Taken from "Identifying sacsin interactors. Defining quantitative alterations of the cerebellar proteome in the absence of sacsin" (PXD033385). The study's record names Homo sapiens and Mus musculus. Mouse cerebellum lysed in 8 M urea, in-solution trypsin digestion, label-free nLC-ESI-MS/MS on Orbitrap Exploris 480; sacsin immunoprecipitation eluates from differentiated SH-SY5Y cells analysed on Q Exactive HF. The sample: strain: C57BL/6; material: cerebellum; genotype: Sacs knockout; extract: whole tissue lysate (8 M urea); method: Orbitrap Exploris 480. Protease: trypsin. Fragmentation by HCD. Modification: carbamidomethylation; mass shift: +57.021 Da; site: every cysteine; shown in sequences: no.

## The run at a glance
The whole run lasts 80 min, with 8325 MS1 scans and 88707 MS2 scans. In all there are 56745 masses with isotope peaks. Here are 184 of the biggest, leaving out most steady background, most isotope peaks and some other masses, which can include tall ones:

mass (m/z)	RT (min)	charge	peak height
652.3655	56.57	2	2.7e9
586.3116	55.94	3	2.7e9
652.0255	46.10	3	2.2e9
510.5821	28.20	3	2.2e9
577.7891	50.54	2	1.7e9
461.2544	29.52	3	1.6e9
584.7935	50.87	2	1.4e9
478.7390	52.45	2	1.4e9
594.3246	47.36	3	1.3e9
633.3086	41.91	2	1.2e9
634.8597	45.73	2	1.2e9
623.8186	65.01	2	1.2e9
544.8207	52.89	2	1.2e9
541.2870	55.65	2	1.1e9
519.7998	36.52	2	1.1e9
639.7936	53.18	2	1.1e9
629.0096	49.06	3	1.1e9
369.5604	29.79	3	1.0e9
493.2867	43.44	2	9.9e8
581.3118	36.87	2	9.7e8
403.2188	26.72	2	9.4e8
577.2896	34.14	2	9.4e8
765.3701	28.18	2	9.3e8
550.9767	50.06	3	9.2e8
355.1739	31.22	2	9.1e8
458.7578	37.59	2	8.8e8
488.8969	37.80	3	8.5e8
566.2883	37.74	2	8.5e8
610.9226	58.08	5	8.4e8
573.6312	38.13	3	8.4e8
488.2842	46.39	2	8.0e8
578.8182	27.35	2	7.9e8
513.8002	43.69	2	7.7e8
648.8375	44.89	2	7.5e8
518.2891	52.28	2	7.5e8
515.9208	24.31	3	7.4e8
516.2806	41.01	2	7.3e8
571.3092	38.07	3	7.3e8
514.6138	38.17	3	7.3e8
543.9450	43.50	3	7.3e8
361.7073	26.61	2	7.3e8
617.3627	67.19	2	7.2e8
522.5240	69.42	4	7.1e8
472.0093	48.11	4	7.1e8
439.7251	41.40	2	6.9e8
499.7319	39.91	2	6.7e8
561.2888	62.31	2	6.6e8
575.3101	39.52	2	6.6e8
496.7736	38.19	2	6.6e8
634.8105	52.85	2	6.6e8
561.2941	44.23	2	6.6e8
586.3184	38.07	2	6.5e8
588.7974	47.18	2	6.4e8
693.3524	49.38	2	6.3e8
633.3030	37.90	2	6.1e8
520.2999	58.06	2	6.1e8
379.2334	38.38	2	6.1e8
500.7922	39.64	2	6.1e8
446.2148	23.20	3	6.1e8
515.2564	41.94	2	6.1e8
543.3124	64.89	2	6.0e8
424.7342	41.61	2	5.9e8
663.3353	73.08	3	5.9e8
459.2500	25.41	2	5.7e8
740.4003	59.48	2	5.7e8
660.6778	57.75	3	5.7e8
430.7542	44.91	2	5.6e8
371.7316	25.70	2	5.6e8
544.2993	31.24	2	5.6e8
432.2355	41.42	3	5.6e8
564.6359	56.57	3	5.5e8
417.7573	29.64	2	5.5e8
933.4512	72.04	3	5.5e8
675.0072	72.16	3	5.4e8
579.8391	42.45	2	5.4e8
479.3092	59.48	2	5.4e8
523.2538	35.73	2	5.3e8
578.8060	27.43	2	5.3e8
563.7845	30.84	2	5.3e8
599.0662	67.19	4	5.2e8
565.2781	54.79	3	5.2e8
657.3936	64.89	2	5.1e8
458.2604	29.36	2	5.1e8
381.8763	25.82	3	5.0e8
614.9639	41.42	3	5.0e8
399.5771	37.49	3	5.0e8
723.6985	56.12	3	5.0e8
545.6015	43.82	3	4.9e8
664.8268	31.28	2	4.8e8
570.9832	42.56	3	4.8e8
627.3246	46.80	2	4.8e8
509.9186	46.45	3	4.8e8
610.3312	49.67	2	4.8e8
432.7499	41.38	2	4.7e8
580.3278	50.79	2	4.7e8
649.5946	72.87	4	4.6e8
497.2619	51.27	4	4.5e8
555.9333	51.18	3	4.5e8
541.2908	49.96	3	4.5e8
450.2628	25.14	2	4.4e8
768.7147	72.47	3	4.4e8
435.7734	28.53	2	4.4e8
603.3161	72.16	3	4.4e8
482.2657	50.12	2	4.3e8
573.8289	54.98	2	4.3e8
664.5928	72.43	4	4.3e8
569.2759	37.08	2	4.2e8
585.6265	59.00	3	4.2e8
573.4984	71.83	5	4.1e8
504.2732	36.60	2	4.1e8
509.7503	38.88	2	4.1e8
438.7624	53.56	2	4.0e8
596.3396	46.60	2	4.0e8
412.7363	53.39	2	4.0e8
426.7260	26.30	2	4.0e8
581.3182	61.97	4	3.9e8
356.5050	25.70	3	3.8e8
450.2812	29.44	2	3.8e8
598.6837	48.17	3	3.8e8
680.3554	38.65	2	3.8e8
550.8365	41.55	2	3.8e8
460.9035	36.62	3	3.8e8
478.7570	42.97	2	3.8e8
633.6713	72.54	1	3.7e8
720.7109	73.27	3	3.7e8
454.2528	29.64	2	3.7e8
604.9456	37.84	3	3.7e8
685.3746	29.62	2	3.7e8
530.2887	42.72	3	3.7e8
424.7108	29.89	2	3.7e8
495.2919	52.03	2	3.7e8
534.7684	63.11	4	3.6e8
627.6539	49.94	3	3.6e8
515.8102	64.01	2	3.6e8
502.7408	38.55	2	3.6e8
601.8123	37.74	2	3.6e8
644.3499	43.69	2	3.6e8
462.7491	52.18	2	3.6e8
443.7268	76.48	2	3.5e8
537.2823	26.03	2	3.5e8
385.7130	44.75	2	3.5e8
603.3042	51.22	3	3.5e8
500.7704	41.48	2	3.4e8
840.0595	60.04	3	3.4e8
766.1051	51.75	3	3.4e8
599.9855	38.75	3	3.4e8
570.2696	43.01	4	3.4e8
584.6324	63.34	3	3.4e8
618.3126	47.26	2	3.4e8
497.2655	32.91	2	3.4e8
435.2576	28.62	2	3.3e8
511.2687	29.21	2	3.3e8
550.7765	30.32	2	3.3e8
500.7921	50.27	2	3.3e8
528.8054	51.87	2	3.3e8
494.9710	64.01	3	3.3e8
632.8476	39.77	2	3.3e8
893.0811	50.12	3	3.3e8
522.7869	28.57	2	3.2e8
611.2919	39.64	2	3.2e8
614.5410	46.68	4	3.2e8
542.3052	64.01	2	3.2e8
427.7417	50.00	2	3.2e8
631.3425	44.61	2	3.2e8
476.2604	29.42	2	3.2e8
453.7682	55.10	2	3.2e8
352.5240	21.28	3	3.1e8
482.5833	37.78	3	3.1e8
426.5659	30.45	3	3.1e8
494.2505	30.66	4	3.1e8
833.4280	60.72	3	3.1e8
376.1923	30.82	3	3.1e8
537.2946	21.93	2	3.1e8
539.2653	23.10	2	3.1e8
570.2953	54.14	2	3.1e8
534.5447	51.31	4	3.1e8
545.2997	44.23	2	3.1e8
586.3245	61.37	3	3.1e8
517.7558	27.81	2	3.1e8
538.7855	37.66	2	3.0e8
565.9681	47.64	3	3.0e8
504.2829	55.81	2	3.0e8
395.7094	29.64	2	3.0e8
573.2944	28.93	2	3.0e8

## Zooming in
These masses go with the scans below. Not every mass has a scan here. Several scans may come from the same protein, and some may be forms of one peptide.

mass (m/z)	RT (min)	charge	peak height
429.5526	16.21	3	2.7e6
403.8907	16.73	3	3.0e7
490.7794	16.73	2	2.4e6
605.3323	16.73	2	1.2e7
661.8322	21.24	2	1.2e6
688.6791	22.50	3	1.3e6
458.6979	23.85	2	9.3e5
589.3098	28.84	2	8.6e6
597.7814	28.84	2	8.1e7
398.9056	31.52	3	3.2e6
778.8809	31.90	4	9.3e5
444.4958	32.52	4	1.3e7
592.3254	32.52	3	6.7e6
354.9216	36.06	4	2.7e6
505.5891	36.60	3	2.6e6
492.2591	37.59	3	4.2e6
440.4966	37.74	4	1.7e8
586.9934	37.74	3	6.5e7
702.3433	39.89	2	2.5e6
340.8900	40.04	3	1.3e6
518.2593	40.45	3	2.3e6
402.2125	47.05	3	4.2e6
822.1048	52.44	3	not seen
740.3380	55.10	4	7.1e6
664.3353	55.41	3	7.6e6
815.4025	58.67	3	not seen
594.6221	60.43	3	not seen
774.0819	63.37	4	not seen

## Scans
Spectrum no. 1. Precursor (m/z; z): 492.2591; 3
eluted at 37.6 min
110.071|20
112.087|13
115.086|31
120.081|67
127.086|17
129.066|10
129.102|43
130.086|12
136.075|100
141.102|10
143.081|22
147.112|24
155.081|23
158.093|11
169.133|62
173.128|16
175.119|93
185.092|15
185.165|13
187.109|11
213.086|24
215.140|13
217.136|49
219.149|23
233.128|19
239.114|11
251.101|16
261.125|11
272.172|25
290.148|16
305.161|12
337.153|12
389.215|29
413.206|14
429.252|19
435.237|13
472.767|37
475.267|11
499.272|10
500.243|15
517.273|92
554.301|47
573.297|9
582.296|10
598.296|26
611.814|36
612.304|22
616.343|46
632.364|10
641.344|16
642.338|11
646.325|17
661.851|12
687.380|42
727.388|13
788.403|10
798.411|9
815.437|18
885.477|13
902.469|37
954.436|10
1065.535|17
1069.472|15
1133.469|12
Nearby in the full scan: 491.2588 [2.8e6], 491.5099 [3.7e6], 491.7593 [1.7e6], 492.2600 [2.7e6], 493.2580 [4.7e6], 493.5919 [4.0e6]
Annotated peaks:
175.119	y1 +R
290.148	y2 +D
389.215	y3 +V
517.273	y4 +Q
616.343	y5 +V
687.380	y6 +A
815.437	y7 +Q
902.469	y8 +S
1065.535	y9 +Y
143.081	b2 +AA
573.297	b6
788.403	b8 +SQ
158.093	y1-NH3
500.243	y4-NH3
798.411	y7-NH3
115.086	a2
646.325	internal PYSQAV
112.087	Imm-R-NH3
136.075	Imm-Y
Best candidate: AAIGPYSQAVQVDR
Conf.: 0.99
Close rivals: none

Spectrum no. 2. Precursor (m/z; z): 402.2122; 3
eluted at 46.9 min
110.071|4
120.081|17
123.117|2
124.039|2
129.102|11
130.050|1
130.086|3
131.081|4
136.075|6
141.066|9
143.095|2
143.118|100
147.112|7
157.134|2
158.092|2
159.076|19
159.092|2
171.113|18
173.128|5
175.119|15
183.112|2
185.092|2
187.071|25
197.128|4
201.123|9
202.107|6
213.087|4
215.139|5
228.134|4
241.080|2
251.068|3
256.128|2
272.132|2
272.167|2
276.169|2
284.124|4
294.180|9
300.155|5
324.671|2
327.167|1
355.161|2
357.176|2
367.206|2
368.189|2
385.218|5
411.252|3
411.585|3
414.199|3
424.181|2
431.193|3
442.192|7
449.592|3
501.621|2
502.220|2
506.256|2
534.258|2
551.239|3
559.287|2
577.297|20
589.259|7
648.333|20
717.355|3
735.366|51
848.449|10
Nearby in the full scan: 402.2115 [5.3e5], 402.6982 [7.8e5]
Annotated peaks:
147.112	y1 +K
294.180	y2 +F
506.256	y4 +T[-18.0106]E
577.297	y5 +A
648.333	y6 +A
324.671	y6^2
735.366	y7 +S
368.189	y7^2
848.449	y8 +I
171.113	b2 +GL
228.134	b3 +G
357.176	b4 +E
129.102	y1-H2O
130.086	y1-NH3
276.169	y2-H2O
559.287	y5-H2O
717.355	y7-H2O
143.118	a2
131.081	internal SA-CO
141.066	internal SA-H2O
159.076	internal SA
173.128	internal IS-CO
183.112	internal IS-H2O
185.092	internal T[-18.0106]E-CO
187.071	internal GE
201.123	internal IS
213.087	internal T[-18.0106]E
284.124	internal AT[-18.0106]E
300.155	internal LGE
355.161	internal AAT[-18.0106]E
431.193	internal AT[-18.0106]EF
120.081	Imm-F
Best candidate: GLGEISAAT[-18.0106]EFK
Conf.: 0.65
Close rivals: GLGEISAATE[-18.0106]FK, probability 0.25

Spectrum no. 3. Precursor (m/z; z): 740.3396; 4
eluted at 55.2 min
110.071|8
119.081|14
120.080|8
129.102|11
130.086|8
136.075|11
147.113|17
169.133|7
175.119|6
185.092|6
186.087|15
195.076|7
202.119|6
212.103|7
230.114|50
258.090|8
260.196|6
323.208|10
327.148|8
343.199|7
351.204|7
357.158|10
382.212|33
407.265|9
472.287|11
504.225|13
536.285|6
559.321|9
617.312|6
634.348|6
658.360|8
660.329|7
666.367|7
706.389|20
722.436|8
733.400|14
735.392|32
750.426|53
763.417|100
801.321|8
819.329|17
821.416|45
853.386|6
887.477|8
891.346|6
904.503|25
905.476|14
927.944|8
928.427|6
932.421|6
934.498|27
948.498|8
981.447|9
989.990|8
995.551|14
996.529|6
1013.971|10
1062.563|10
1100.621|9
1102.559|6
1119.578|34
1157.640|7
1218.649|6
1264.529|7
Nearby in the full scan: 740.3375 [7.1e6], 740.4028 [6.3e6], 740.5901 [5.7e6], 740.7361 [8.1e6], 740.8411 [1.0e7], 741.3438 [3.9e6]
Annotated peaks:
147.113	y1 +K
260.196	y2 +I
407.265	y3 +F
666.367	y5 +CV
763.417	y6 +P
382.212	y6^2
948.498	y8 +GQ
927.944	y16^2
1013.971	y18^2 +GD
230.114	b2 +TQ
343.199	b3 +L
819.329	b8
932.421	b9 +I
129.102	y1-H2O
130.086	y1-NH3
212.103	b2-H2O
801.321	b8-H2O
202.119	a2
357.158	internal PCV
504.225	internal PCVF
617.312	internal PCVFI
110.071	Imm-H
120.080	Imm-F
136.075	Imm-Y
Best candidate: TQLGDCSGIGDPTHYGYSTGQPCVFIK
Conf.: 0.90
Close rivals: none
Further peaks fit a co-eluting peptide: QTPRPAVPGPVGQLDFSPVTR, 3+, precursor 740.40. Ions: y1 175.119, y4 472.287, y5 559.321, y6 706.389, b7 750.426, y7 821.416, b9 904.503, y8 934.498, y9 1062.563, b11 1100.621, y10 1119.578, b12 1157.640, y11 1218.649

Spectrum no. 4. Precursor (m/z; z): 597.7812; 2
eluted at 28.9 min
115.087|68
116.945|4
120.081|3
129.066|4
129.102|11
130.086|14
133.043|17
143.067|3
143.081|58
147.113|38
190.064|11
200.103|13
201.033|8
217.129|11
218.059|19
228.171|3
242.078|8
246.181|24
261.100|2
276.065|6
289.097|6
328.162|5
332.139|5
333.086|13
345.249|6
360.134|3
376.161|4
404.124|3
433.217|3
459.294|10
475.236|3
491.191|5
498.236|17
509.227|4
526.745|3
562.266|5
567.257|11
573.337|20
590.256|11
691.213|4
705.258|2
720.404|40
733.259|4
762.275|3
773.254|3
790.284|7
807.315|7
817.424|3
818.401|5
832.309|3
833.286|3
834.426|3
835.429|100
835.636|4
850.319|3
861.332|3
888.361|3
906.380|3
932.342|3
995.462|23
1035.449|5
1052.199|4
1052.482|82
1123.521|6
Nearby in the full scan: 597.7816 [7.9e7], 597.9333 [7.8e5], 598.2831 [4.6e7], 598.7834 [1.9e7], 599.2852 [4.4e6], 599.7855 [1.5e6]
Annotated peaks:
147.113	y1 +K
246.181	y2 +V
345.249	y3 +V
459.294	y4 +N
573.337	y5 +N
720.404	y6 +F
835.429	y7 +D
995.462	y8 +C
498.236	y8^2
1052.482	y9 +G
526.745	y9^2
1123.521	y10 +A
562.266	y10^2
143.081	b2 +AA
200.103	b3 +G
360.134	b4 +C
850.319	b8
129.102	y1-H2O
130.086	y1-NH3
228.171	y2-H2O
817.424	y7-H2O
818.401	y7-NH3
1035.449	y9-NH3
832.309	b8-H2O
833.286	b8-NH3
115.087	a2
332.139	a4
129.066	internal AG
190.064	internal GC-CO
218.059	internal GC
276.065	internal CD
289.097	internal AGC
328.162	internal NNV
333.086	internal GCD
376.161	internal FNN
404.124	internal AGCD
491.191	internal DFNN
120.081	Imm-F
133.043	Imm-C(cam)
Best candidate: AAGCDFNNVVK
Conf.: 0.99
Close rivals: none

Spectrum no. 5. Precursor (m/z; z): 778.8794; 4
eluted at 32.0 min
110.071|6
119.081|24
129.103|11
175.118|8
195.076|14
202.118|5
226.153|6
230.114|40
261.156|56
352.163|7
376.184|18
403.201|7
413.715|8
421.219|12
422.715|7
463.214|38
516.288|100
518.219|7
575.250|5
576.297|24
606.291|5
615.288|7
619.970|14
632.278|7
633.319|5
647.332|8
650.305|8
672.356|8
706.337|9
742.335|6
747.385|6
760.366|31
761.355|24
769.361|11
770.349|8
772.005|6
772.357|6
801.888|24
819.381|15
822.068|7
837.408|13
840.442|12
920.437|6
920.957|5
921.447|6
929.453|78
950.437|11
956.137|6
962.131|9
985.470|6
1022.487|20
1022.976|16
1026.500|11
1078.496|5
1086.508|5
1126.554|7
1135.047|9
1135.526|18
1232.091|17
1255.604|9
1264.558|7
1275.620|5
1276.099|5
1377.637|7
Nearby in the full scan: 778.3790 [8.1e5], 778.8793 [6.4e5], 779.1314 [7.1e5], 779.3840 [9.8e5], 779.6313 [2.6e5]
Annotated peaks:
633.319	y6
819.381	y8 +GE
950.437	y9 +M
1078.496	y10 +Q
1135.526	y11 +G
1264.558	y12 +E
1377.637	y13 +L
801.888	y15^2 +PK
837.408	y16^2 +A
929.453	y18^2 +PS
619.970	y18^3
1022.487	y20^2 +GE
1086.508	y21^2 +Q
1135.047	y22^2 +P
1232.091	y24^2 +PP
1275.620	y25^2 +S
230.114	b2 +TQ
747.385	b7
422.715	b8^2 +P
1126.554	b11 +PQG
1255.604	b12 +E
129.103	y1-H2O
920.437	y18-H2O^2
920.957	y18-NH3^2
985.470	y19-NH3^2
413.715	b8-H2O^2
202.118	a2
421.219	internal PVHS
606.291	internal PPPQGE
110.071	Imm-H
Best candidate: TQPVHSPPPQGEPSAPKLEGQMGEDGNSIK
Conf.: 0.99
Close rivals: none

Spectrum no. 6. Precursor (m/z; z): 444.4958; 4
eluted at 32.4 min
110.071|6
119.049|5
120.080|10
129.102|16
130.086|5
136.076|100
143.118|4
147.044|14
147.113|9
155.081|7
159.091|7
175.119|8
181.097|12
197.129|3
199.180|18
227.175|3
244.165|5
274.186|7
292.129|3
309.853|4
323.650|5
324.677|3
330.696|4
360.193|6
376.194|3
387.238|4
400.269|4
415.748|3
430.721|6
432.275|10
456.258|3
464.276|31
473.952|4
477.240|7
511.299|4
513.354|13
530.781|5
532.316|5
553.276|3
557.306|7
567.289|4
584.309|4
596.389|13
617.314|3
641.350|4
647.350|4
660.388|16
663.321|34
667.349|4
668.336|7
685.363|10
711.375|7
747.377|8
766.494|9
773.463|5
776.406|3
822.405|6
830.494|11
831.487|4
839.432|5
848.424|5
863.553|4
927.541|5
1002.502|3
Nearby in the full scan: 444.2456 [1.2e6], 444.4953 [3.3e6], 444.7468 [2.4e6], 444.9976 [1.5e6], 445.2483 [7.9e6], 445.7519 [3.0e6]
Annotated peaks:
147.113	y1 +K
244.165	y2 +P
400.269	y3 +R
513.354	y4 +I
660.388	y5 +M[+15.9949]
330.696	y5^2
773.463	y6 +L
387.238	y6^2
830.494	y7 +G
415.748	y7^2
927.541	y8 +P
464.276	y8^2
309.853	y8^3
292.129	b2 +YQ
747.377	b6
848.424	b7 +T
1002.502	b9 +PG
129.102	y1-H2O
130.086	y1-NH3
596.389	y5-CH4SO
766.494	y7-CH4SO
432.275	y8-CH4SO^2
155.081	internal PG
456.258	internal DRLA
136.076	Imm-Y
Best candidate: YQDRLATPGLM[+15.9949]IRPK
Conf.: 0.99
Close rivals: none
Further peaks fit a co-eluting peptide: LIWTSNR, 2+, precursor 445.25. Ions: y1 175.119, b2 227.175, y3 376.194, y4 477.240, y5 663.321, y6 776.406

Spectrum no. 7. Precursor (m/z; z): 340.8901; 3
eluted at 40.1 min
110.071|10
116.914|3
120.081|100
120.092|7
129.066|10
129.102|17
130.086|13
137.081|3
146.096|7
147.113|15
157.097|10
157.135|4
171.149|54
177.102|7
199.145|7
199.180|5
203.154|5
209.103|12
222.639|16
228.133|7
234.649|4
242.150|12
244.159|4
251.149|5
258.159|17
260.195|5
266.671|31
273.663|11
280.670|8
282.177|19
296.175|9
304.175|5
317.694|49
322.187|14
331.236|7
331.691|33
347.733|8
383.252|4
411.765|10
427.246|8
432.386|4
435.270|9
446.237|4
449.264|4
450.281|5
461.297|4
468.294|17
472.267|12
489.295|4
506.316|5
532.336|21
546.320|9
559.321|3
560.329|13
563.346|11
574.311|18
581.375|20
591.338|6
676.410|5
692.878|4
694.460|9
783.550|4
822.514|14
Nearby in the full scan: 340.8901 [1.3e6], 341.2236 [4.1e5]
Annotated peaks:
147.113	y1 +K
260.195	y2 +L
331.236	y3 +A
468.294	y4 +H
234.649	y4^2
581.375	y5 +L
694.460	y6 +L
347.733	y6^2
383.252	y7^2 +A
822.514	y8 +G
411.765	y8^2
461.297	y9^2 +V
199.145	b2 +VV
129.102	y1-H2O
130.086	y1-NH3
450.281	y4-H2O
171.149	a2
228.133	internal VGA
242.150	internal GAL
322.187	internal LHA
435.270	internal ALLH
110.071	Imm-H
Best candidate: VVGALLHALK
Conf.: 0.99
Close rivals: none

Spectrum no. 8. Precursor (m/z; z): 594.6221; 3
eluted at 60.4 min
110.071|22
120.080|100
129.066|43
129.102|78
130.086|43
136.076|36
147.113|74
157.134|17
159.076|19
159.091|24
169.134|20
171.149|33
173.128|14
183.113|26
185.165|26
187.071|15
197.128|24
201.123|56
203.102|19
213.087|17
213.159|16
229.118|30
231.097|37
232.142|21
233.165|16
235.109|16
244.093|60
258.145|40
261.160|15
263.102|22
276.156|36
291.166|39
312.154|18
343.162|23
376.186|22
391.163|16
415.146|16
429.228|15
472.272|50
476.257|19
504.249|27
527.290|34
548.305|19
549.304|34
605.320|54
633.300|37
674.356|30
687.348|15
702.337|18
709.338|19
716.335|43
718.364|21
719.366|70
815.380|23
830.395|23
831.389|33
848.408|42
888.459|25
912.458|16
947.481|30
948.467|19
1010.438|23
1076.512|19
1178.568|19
Annotated peaks: no ion series assigned
Best candidate: unassigned
Part of the spectrum fits: GADFLVTEVENGGSLGSK, 3+, precursor 593.96. Ions: b2 129.066, y1 147.113, b3 244.093, y3 291.166, b4 391.163, b5 504.249, y6 548.305, y8 719.366, y9 848.408, y10 947.481

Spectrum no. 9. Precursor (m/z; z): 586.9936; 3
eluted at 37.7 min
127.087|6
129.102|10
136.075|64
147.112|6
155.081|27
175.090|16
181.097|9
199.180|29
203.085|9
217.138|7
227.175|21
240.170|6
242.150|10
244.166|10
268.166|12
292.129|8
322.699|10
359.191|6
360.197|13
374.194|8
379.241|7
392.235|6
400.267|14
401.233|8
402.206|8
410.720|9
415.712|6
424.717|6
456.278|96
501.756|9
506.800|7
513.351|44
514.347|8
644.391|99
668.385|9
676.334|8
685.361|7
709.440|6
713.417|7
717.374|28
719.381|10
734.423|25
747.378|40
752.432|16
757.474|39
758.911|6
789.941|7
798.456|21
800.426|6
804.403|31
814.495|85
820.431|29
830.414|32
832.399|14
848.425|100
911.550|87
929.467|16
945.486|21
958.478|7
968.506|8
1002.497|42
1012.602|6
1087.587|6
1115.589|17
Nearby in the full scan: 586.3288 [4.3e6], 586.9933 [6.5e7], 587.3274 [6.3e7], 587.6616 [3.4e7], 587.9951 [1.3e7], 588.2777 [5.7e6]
Compared with scan 6, this peptide measures about 16.00 Da lighter. The peaks in common include scan 6's b2, b6, b7, b9, y1, y2, y3 and y4. Shifted by that mass, divided by the ion's charge: that scan's y5 to 644.391, y5^2 to 322.699, y6 to 757.474, y6^2 to 379.241, y7 to 814.495.
Annotated peaks:
147.112	y1 +K
244.166	y2 +P
400.267	y3 +R
513.351	y4 +I
644.391	y5 +M
322.699	y5^2
757.474	y6 +L
379.241	y6^2
814.495	y7 +G
911.550	y8 +P
456.278	y8^2
1012.602	y9 +T
506.800	y9^2
734.423	y13^2
798.456	y14^2 +Q
292.129	b2 +YQ
747.378	b6
374.194	b6^2
848.425	b7 +T
424.717	b7^2
945.486	b8 +P
1002.497	b9 +G
501.756	b9^2
1115.589	b10 +L
129.102	y1-H2O
789.941	y14-NH3^2
830.414	b7-H2O
415.712	b7-H2O^2
719.381	a6
820.431	a7
1087.587	a10
127.087	internal PG-CO
155.081	internal PG
268.166	internal PGL
401.233	internal MIR
136.075	Imm-Y
Best candidate: YQDRLATPGLMIRPK
Conf.: 0.99
Close rivals: none

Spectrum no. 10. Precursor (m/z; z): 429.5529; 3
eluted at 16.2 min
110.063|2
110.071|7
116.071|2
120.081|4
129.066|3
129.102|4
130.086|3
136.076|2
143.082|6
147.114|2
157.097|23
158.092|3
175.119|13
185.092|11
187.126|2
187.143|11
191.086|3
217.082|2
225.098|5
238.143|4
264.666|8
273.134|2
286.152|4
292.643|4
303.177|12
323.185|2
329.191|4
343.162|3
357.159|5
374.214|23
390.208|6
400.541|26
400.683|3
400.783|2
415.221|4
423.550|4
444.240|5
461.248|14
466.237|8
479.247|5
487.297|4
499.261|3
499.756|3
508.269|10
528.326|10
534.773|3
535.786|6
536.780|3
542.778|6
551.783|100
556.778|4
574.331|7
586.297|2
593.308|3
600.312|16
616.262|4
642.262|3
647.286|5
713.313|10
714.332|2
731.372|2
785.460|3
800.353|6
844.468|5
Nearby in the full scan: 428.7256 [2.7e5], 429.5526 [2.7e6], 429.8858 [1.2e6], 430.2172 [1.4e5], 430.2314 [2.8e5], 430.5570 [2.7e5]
Annotated peaks:
175.119	y1 +R
303.177	y3 +GA
374.214	y4 +A
487.297	y5 +I
731.372	y7 +DE
444.240	y8^2 +R
508.269	y9^2 +Q
551.783	y10^2 +S
600.312	y11^2 +P
400.541	y11^3
185.092	b2 +SP
800.353	b7
400.683	b7^2
556.778	b11^2
158.092	y1-NH3
286.152	y3-NH3
714.332	y7-NH3
499.261	y9-H2O^2
499.756	y9-NH3^2
542.778	y10-H2O^2
157.097	a2
423.550	parent-H2O^3
129.066	internal AG
Best candidate: SPSQRDEIAGAR
Conf.: 0.99
Close rivals: none

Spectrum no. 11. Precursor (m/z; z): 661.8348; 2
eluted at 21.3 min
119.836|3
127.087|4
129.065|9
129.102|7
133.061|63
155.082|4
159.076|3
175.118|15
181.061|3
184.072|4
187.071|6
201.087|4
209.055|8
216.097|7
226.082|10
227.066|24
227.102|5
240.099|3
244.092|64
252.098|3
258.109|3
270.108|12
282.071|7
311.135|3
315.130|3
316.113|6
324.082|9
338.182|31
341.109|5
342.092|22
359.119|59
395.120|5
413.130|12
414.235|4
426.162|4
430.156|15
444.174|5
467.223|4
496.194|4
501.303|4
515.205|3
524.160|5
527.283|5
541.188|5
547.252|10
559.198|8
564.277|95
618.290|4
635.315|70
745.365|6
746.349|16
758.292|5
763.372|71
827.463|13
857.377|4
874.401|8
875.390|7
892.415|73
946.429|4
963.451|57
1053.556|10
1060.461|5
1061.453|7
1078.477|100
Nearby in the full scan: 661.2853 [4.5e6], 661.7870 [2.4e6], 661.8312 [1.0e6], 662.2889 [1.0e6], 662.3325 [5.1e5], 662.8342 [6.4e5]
Annotated peaks:
501.303	y5
827.463	y8 +PTQ
414.235	y8^2
1053.556	y10 +PE
527.283	y10^2
155.082	b2 +GP
270.108	b3 +D
129.102	y1-H2O
252.098	b3-H2O
1060.461	b11-NH3
127.087	a2
Best candidate: GPDPEPTQPGTVK
Conf.: 0.90
Close rivals: none
Further peaks fit a co-eluting peptide: DQDAEQAPEYR, 2+, precursor 661.29. Ions: y1 175.118, b2 244.092, y2 338.182, b3 359.119, b4 430.156, y3 467.223, b5 559.198, y4 564.277, y5 635.315, b7 758.292, y6 763.372, y7 892.415, y8 963.451, y9 1078.477

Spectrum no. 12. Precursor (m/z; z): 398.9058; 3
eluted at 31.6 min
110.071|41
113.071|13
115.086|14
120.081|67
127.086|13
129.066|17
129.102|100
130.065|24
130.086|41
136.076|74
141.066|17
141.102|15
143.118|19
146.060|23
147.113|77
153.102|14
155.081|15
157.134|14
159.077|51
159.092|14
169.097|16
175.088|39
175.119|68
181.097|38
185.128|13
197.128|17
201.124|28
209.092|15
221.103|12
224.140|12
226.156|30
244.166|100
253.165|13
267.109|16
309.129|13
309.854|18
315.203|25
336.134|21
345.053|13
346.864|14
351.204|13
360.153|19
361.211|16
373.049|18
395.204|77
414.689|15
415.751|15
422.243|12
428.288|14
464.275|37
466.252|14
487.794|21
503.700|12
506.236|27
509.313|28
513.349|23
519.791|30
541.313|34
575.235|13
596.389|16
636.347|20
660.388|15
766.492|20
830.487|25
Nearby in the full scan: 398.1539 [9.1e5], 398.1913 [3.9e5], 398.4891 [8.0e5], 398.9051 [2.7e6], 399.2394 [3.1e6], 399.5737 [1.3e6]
Compared with scan 6, the neutral mass is about 580.26 Da lighter. Recurring here: that scan's y1, y2, y4, y5, y7, y7^2, y8^2 and y8^3. Moved by the same mass: that scan's b9 to 422.243 (b5 here).
Annotated peaks:
147.113	y1 +K
244.166	y2 +P
513.349	y4 +IR
660.388	y5 +M[+15.9949]
830.487	y7 +GL
415.751	y7^2
464.275	y8^2 +P
309.854	y8^3
541.313	y10^2 +AT[-18.0106]
361.211	y10^3
185.128	b2 +LA
422.243	b5 +T[-18.0106]PG
129.102	y1-H2O
130.086	y1-NH3
226.156	y2-H2O
596.389	y5-CH4SO
766.492	y7-CH4SO
509.313	y10-CH4SO^2
157.134	a2
351.204	internal T[-18.0106]PGL
Best candidate: LAT[-18.0106]PGLM[+15.9949]IRPK
Conf.: 0.90
Close rivals: none

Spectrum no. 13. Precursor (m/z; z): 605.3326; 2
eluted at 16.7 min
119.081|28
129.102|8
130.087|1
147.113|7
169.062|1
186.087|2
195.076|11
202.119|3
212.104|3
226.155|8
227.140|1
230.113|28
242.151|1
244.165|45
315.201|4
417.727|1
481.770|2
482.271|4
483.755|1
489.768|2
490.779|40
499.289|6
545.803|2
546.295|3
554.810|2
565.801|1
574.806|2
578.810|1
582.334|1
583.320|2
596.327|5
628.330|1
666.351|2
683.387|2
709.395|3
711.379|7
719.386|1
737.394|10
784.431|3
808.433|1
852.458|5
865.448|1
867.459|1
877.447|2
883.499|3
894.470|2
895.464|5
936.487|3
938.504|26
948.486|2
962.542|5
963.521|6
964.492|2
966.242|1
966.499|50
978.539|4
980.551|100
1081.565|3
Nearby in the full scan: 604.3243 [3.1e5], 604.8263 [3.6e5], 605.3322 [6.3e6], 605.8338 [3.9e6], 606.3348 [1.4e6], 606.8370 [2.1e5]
Annotated peaks:
147.113	y1 +K
244.165	y2 +P
315.201	y3 +A
499.289	y5 +PS
628.330	y6 +E
784.431	y7 +R
883.499	y8 +V
980.551	y9 +P
490.779	y9^2
554.810	y10^2 +Q
230.113	b2 +TQ
582.334	b5 +PVR
711.379	b6 +E
808.433	b7 +P
895.464	b8 +S
966.499	b9 +A
483.755	b9^2
129.102	y1-H2O
130.087	y1-NH3
226.155	y2-H2O
227.140	y2-NH3
962.542	y9-H2O
963.521	y9-NH3
481.770	y9-H2O^2
482.271	y9-NH3^2
545.803	y10-H2O^2
546.295	y10-NH3^2
212.104	b2-H2O
877.447	b8-H2O
948.486	b9-H2O
202.119	a2
683.387	a6
938.504	a9
596.327	parent-H2O^2
Best candidate: TQPVREPSAPK
Conf.: 0.99
Close rivals: none

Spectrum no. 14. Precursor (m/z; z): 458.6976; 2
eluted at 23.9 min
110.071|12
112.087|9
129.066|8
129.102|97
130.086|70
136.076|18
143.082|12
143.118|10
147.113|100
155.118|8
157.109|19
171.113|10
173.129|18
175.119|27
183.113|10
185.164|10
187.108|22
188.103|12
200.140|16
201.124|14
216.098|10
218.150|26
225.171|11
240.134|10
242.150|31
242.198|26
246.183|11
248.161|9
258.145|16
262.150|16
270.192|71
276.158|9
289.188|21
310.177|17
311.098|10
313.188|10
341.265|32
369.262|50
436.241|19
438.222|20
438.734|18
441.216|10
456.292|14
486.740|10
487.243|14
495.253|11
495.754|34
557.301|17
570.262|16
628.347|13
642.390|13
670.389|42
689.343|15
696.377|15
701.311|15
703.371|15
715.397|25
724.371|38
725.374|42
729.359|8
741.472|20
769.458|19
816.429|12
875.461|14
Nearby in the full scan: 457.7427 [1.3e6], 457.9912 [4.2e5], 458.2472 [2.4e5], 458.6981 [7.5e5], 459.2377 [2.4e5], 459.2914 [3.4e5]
Annotated peaks:
147.113	y1 +K
310.177	y2 +Y
441.216	y3 +M
570.262	y4 +E
701.311	y5 +M
216.098	b2 +NT
129.102	y1-H2O
130.086	y1-NH3
188.103	a2
136.076	Imm-Y
Best candidate: NTMEMYK
Conf.: 0.99
Close rivals: none

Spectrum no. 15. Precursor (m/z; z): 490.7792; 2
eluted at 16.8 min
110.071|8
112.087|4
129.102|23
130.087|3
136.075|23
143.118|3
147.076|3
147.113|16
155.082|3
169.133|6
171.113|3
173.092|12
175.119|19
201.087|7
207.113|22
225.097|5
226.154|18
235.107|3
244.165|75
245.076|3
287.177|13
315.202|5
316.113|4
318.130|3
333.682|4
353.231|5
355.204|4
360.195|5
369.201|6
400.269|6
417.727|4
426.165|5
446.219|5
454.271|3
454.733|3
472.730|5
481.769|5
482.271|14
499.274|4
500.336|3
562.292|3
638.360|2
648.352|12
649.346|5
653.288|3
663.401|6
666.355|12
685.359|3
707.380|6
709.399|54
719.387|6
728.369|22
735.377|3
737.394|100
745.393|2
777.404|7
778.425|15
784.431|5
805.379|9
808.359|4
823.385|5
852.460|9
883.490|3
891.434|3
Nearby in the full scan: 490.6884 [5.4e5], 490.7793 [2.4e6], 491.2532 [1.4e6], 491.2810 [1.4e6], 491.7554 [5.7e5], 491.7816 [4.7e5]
Relative to scan 13, the neutral mass is about 229.11 Da lighter. The two peak together, so the shorter may have broken off the longer in the ion source. Recurring here: scan 13's y1, y2, y3, y7 and y8. Shifted by that mass, divided by the ion's charge: scan 13's b5 to 353.231 (b3 here), b6 to 482.271 (b4 here), b8 to 666.355 (b6 here), b9 to 737.394 (b7 here), b9^2 to 369.201 (b7^2 here).
Annotated peaks:
147.113	y1 +K
244.165	y2 +P
315.202	y3 +A
784.431	y7
883.490	y8 +V
353.231	b3 +PVR
482.271	b4 +E
666.355	b6 +PS
333.682	b6^2
737.394	b7 +A
369.201	b7^2
417.727	b8^2 +P
129.102	y1-H2O
130.087	y1-NH3
226.154	y2-H2O
648.352	b6-H2O
719.387	b7-H2O
360.195	b7-H2O^2
169.133	a2
638.360	a6
709.399	a7
481.769	parent-H2O^2
112.087	Imm-R-NH3
Best candidate: PVREPSAPK
Conf.: 0.99
Close rivals: none

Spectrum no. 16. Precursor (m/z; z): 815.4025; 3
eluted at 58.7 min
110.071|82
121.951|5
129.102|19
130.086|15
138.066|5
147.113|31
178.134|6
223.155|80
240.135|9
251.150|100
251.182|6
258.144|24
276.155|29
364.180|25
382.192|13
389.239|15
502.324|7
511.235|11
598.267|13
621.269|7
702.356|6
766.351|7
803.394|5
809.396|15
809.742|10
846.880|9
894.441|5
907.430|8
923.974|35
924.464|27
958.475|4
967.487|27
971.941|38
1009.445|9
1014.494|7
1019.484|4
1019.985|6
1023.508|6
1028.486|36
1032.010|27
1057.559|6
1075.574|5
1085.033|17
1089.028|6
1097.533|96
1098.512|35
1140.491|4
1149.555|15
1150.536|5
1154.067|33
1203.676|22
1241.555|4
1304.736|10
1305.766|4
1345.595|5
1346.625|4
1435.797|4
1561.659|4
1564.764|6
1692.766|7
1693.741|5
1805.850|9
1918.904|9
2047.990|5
Annotated peaks:
147.113	y1 +K
276.155	y2 +E
389.239	y3 +I
502.324	y4 +I
1203.676	y10
1304.736	y11 +T
923.974	y16^2
967.487	y17^2 +S
1032.010	y18^2 +E
1097.533	y19^2 +M
1154.067	y20^2 +L
251.150	b2 +HL
382.192	b3 +M
511.235	b4 +E
598.267	b5 +S
766.351	b7 +PA
1009.445	b9 +NE
1140.491	b10 +M
621.269	b11^2 +T
907.430	b16^2
971.941	b17^2 +E
1028.486	b18^2 +I
1085.033	b19^2 +I
1149.555	b20^2 +E
129.102	y1-H2O
130.086	y1-NH3
258.144	y2-H2O
958.475	y17-H2O^2
1023.508	y18-NH3^2
1089.028	y19-NH3^2
364.180	b3-H2O
1019.484	b18-H2O^2
1019.985	b18-NH3^2
223.155	a2
809.396	parent-H2O^3
809.742	parent-NH3^3
702.356	internal PTRFAE
110.071	Imm-H
Best candidate: HLMESPANEMTPTRFAEIIEK
Conf.: 0.99
Close rivals: none

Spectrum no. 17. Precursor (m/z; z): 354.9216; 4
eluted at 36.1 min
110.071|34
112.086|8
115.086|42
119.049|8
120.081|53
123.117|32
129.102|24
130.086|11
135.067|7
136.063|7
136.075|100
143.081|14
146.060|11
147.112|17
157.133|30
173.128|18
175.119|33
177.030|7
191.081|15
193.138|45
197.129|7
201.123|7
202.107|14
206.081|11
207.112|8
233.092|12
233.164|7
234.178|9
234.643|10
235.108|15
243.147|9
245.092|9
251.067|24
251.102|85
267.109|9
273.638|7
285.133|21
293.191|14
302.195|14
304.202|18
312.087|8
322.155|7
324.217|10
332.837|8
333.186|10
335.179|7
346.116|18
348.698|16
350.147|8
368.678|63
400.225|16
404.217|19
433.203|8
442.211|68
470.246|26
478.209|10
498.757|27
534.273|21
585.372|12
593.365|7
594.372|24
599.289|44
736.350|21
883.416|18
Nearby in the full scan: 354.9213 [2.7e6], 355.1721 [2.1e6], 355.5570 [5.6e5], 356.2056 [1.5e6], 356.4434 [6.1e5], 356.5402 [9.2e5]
Annotated peaks:
175.119	y1 +R
333.186	y3 +TG
470.246	y4 +H
599.289	y5 +E
736.350	y6 +H
368.678	y6^2
883.416	y7 +F
442.211	y7^2
498.757	y8^2 +I
332.837	y8^3
534.273	y9^2 +A
433.203	y7-H2O^2
251.102	a2
115.086	internal AA-CO
143.081	internal AA
207.112	internal YA-CO
235.108	internal YA
267.109	internal HE
285.133	internal FH
110.071	Imm-H
112.086	Imm-R-NH3
120.081	Imm-F
136.075	Imm-Y
Best candidate: DYAAIFHEHTGR
Conf.: 0.99
Close rivals: none

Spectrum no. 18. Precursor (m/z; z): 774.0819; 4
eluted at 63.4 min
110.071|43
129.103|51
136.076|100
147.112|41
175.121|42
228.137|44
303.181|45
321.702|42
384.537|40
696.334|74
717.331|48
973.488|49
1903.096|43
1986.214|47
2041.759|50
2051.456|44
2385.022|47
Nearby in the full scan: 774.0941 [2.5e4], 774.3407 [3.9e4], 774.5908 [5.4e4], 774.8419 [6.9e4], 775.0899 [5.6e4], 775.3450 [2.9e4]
Annotated peaks: no ion series assigned
Best candidate: none found

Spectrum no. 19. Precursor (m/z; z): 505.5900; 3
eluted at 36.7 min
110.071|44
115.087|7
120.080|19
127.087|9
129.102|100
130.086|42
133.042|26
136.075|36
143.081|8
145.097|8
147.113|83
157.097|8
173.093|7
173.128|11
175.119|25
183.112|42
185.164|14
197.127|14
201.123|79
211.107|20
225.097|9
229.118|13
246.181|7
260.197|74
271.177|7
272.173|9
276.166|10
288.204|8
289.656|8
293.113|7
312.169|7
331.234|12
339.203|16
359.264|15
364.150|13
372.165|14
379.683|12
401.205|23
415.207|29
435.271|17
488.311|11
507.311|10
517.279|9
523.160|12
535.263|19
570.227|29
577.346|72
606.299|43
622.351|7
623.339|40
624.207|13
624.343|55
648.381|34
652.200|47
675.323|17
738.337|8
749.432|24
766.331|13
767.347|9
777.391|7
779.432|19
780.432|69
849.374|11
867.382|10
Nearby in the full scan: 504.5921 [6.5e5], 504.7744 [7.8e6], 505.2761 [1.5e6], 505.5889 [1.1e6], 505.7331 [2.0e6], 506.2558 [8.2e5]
Annotated peaks:
175.119	y1 +R
288.204	y2 +L
435.271	y3 +F
577.346	y5 +AA
648.381	y6 +A
749.432	y7 +T
535.263	b5
606.299	b6 +A
766.331	b7 +C
867.382	b8 +T
271.177	y2-NH3
849.374	b8-H2O
738.337	a7
120.080	Imm-F
133.042	Imm-C(cam)
136.075	Imm-Y
Best candidate: YRSAGACTAAAFLR
Conf.: 0.99
Close rivals: none

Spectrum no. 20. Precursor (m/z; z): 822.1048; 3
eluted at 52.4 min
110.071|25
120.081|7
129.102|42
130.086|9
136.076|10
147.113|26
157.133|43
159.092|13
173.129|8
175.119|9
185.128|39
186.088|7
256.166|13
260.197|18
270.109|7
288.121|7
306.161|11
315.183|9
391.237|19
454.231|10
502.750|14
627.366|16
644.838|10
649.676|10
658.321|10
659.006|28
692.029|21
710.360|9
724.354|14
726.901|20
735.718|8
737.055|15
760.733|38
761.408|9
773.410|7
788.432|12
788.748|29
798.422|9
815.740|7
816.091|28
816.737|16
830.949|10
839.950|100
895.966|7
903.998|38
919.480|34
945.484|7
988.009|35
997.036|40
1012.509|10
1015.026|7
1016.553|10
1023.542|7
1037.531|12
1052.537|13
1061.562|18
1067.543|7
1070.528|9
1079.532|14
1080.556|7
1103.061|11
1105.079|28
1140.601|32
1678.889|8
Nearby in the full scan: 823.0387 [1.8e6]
Annotated peaks:
147.113	y1 +K
260.197	y2 +L
391.237	y3 +M
627.366	y5 +HV
1070.528	y10
726.901	y13^2 +IRL
1678.889	y15 +PE
839.950	y15^2
903.998	y16^2 +K
997.036	y17^2 +W
1061.562	y18^2 +E
1105.079	y19^2 +S
737.055	y19^3
1140.601	y20^2 +A
760.733	y20^3
798.422	y21^3 +L
185.128	b2 +AL
256.166	b3 +A
658.321	b6 +SEW
1012.509	b9 +KPE
919.480	b17^2
988.009	b18^2 +H
1037.531	b19^2 +V
1103.061	b20^2 +M
129.102	y1-H2O
130.086	y1-NH3
830.949	y15-H2O^2
454.231	b5-H2O
157.133	a2
816.091	parent-H2O^3
270.109	internal ASE-H2O
288.121	internal ASE
315.183	internal WK
110.071	Imm-H
159.092	Imm-W
Best candidate: ALASEWKPEIRLPSGSDHVMLK
Conf.: 0.99
Close rivals: none

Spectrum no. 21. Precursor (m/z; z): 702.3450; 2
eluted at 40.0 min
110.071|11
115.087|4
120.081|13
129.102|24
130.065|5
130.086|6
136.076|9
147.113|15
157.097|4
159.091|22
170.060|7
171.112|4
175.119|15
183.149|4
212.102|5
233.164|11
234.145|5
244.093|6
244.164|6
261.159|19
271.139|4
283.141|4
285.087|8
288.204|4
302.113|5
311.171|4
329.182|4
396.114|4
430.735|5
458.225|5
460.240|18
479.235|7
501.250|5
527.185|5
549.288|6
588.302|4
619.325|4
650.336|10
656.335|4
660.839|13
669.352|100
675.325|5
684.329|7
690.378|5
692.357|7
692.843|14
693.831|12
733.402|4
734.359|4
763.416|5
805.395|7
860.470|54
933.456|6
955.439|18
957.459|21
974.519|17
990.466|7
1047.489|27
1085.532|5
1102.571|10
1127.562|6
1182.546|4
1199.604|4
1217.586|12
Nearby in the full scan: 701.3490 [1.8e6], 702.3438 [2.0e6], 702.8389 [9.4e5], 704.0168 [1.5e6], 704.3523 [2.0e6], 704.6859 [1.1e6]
Annotated peaks:
147.113	y1 +K
549.288	y5
650.336	y6 +T
763.416	y7 +L
860.470	y8 +P
430.735	y8^2
974.519	y9 +N
1102.571	y10 +Q
1217.586	y11 +D
302.113	b2 +WD
129.102	y1-H2O
130.086	y1-NH3
1085.532	y10-NH3
1199.604	y11-H2O
527.185	b4-NH3
693.831	parent-NH3^2
159.091	Imm-W
Best candidate: WDQNPLTSESVK
Conf.: 0.99
Close rivals: none

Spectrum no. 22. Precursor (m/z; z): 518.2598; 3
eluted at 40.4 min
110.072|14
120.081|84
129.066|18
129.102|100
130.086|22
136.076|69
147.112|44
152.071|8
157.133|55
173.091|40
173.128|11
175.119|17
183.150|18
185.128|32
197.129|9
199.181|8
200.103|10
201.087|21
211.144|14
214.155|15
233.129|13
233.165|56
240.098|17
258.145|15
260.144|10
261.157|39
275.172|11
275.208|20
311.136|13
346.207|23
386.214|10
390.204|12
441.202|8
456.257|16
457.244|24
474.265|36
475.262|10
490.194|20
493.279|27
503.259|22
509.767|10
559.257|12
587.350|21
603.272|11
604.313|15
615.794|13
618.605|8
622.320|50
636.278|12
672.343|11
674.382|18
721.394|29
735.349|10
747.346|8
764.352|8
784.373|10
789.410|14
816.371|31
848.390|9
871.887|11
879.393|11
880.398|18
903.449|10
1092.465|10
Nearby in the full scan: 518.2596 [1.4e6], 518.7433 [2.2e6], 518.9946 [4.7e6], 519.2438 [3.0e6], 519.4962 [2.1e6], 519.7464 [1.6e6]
Annotated peaks:
147.112	y1 +K
275.172	y2 +Q
346.207	y3 +A
474.265	y4 +Q
587.350	y5 +I
674.382	y6 +S
789.410	y7 +D
903.449	y8 +N
261.157	b2 +FL
390.204	b3 +E
764.352	b6 +PYN
879.393	b7 +D
129.102	y1-H2O
130.086	y1-NH3
258.145	y2-NH3
456.257	y4-H2O
457.244	y4-NH3
233.165	a2
490.194	internal PYND
120.081	Imm-F
136.076	Imm-Y
Best candidate: FLEPYNDSIQAQK
Conf.: 0.99
Close rivals: none

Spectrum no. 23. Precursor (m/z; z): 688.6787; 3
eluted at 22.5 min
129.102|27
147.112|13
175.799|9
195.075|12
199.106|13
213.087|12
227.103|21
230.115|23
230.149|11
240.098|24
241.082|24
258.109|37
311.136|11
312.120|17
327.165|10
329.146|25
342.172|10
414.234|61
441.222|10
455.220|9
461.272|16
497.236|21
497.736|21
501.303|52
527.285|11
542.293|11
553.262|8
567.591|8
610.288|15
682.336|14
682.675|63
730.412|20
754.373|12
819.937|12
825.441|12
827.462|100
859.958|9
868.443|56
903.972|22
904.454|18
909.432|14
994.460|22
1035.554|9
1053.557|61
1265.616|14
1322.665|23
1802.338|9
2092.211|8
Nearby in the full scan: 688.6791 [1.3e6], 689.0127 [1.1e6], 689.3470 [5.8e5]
Relative to scan 11, the neutral mass is about 741.36 Da heavier. The peaks in common include scan 11's y5, y8, y8^2, y10 and y10^2.
Annotated peaks:
147.112	y1 +K
501.303	y5
730.412	y7 +TQ
827.462	y8 +P
414.234	y8^2
1053.557	y10 +PE
527.285	y10^2
1265.616	y12 +PD
1322.665	y13 +G
868.443	y17^2
903.972	y18^2 +A
258.109	b2 +QE
329.146	b3 +A
129.102	y1-H2O
1035.554	y10-H2O
240.098	b2-H2O
241.082	b2-NH3
311.136	b3-H2O
312.120	b3-NH3
994.460	b10-NH3
497.236	b10-H2O^2
497.736	b10-NH3^2
610.288	b12-H2O^2
230.115	a2
682.675	parent-H2O^3
199.106	internal PT
213.087	internal PD
227.103	internal PE
230.149	internal TK
327.165	internal PTQ
553.262	internal PEPTQ
Best candidate: QEAPSTKGPDPEPTQPGTVK
Conf.: 0.90
Close rivals: none

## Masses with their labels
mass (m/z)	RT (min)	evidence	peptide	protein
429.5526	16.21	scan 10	SPSQRDEIAGAR	Ctnna3
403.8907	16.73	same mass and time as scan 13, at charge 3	TQPVREPSAPK	Ncam1
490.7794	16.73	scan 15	PVREPSAPK	Ncam1
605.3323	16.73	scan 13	TQPVREPSAPK	Ncam1
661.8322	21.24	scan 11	GPDPEPTQPGTVK	Ncam1
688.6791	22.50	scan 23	QEAPSTKGPDPEPTQPGTVK	Ncam1
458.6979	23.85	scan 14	NTMEMYK	Ctnna3
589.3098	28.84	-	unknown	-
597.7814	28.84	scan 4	AAGCDFNNVVK	Rida
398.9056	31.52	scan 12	LAT[-18.0106]PGLM[+15.9949]IRPK	Atp1b2
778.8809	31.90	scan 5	TQPVHSPPPQGEPSAPKLEGQMGEDGNSIK	a variant or close relative of Ncam1
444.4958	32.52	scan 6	YQDRLATPGLM[+15.9949]IRPK	Atp1b2
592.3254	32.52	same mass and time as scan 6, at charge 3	YQDRLATPGLM[+15.9949]IRPK	Atp1b2
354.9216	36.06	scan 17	DYAAIFHEHTGR	Ctnna3
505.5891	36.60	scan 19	YRSAGACTAAAFLR	Lap3
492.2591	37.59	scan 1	AAIGPYSQAVQVDR	Rida
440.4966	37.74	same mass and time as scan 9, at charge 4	YQDRLATPGLMIRPK	Atp1b2
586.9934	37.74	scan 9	YQDRLATPGLMIRPK	Atp1b2
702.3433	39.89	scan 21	WDQNPLTSESVK	Pgm2
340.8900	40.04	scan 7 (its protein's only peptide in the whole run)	VVGALLHALK	Epb42 (rests on one peptide)
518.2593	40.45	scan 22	FLEPYNDSIQAQK	Atp1b2
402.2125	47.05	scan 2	GLGEISAAT[-18.0106]EFK (site uncertain)	Ncam1
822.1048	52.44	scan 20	ALASEWKPEIRLPSGSDHVMLK	Ncam1
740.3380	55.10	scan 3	TQLGDCSGIGDPTHYGYSTGQPCVFIK	Atp1b2
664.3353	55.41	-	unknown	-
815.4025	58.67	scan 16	HLMESPANEMTPTRFAEIIEK	Lap3
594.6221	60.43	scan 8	unknown	-
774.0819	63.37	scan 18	unknown	-

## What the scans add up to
- Scans 1 and 4: 2 peptides of 2-iminobutanoate/2-iminopropanoate deaminase (Rida, P52760). These scans cover residues 16-29 and 68-78 of its 135 residues.
- Scans 2, 5, 11, 13, 15, 20 and 23: 7 peptides of Neural cell adhesion molecule 1 (Ncam1, P13595) or of its close relatives.
- Scans 3, 6, 9, 12 and 22: 4 peptides of Sodium/potassium-transporting ATPase subunit beta-2 (Atp1b2, P14231). These scans cover residues 73-87, 113-125 and 155-181 of its 290 residues.
- Scans 10, 14 and 17: 3 peptides of Catenin alpha-3 (Ctnna3, Q65CL1). These scans cover residues 197-208, 413-424 and 477-483 of its 895 residues.
- Scans 16 and 19: 2 peptides of Cytosol aminopeptidase (Lap3, Q9CPY7). These scans cover residues 201-221 and 456-469 of its 519 residues.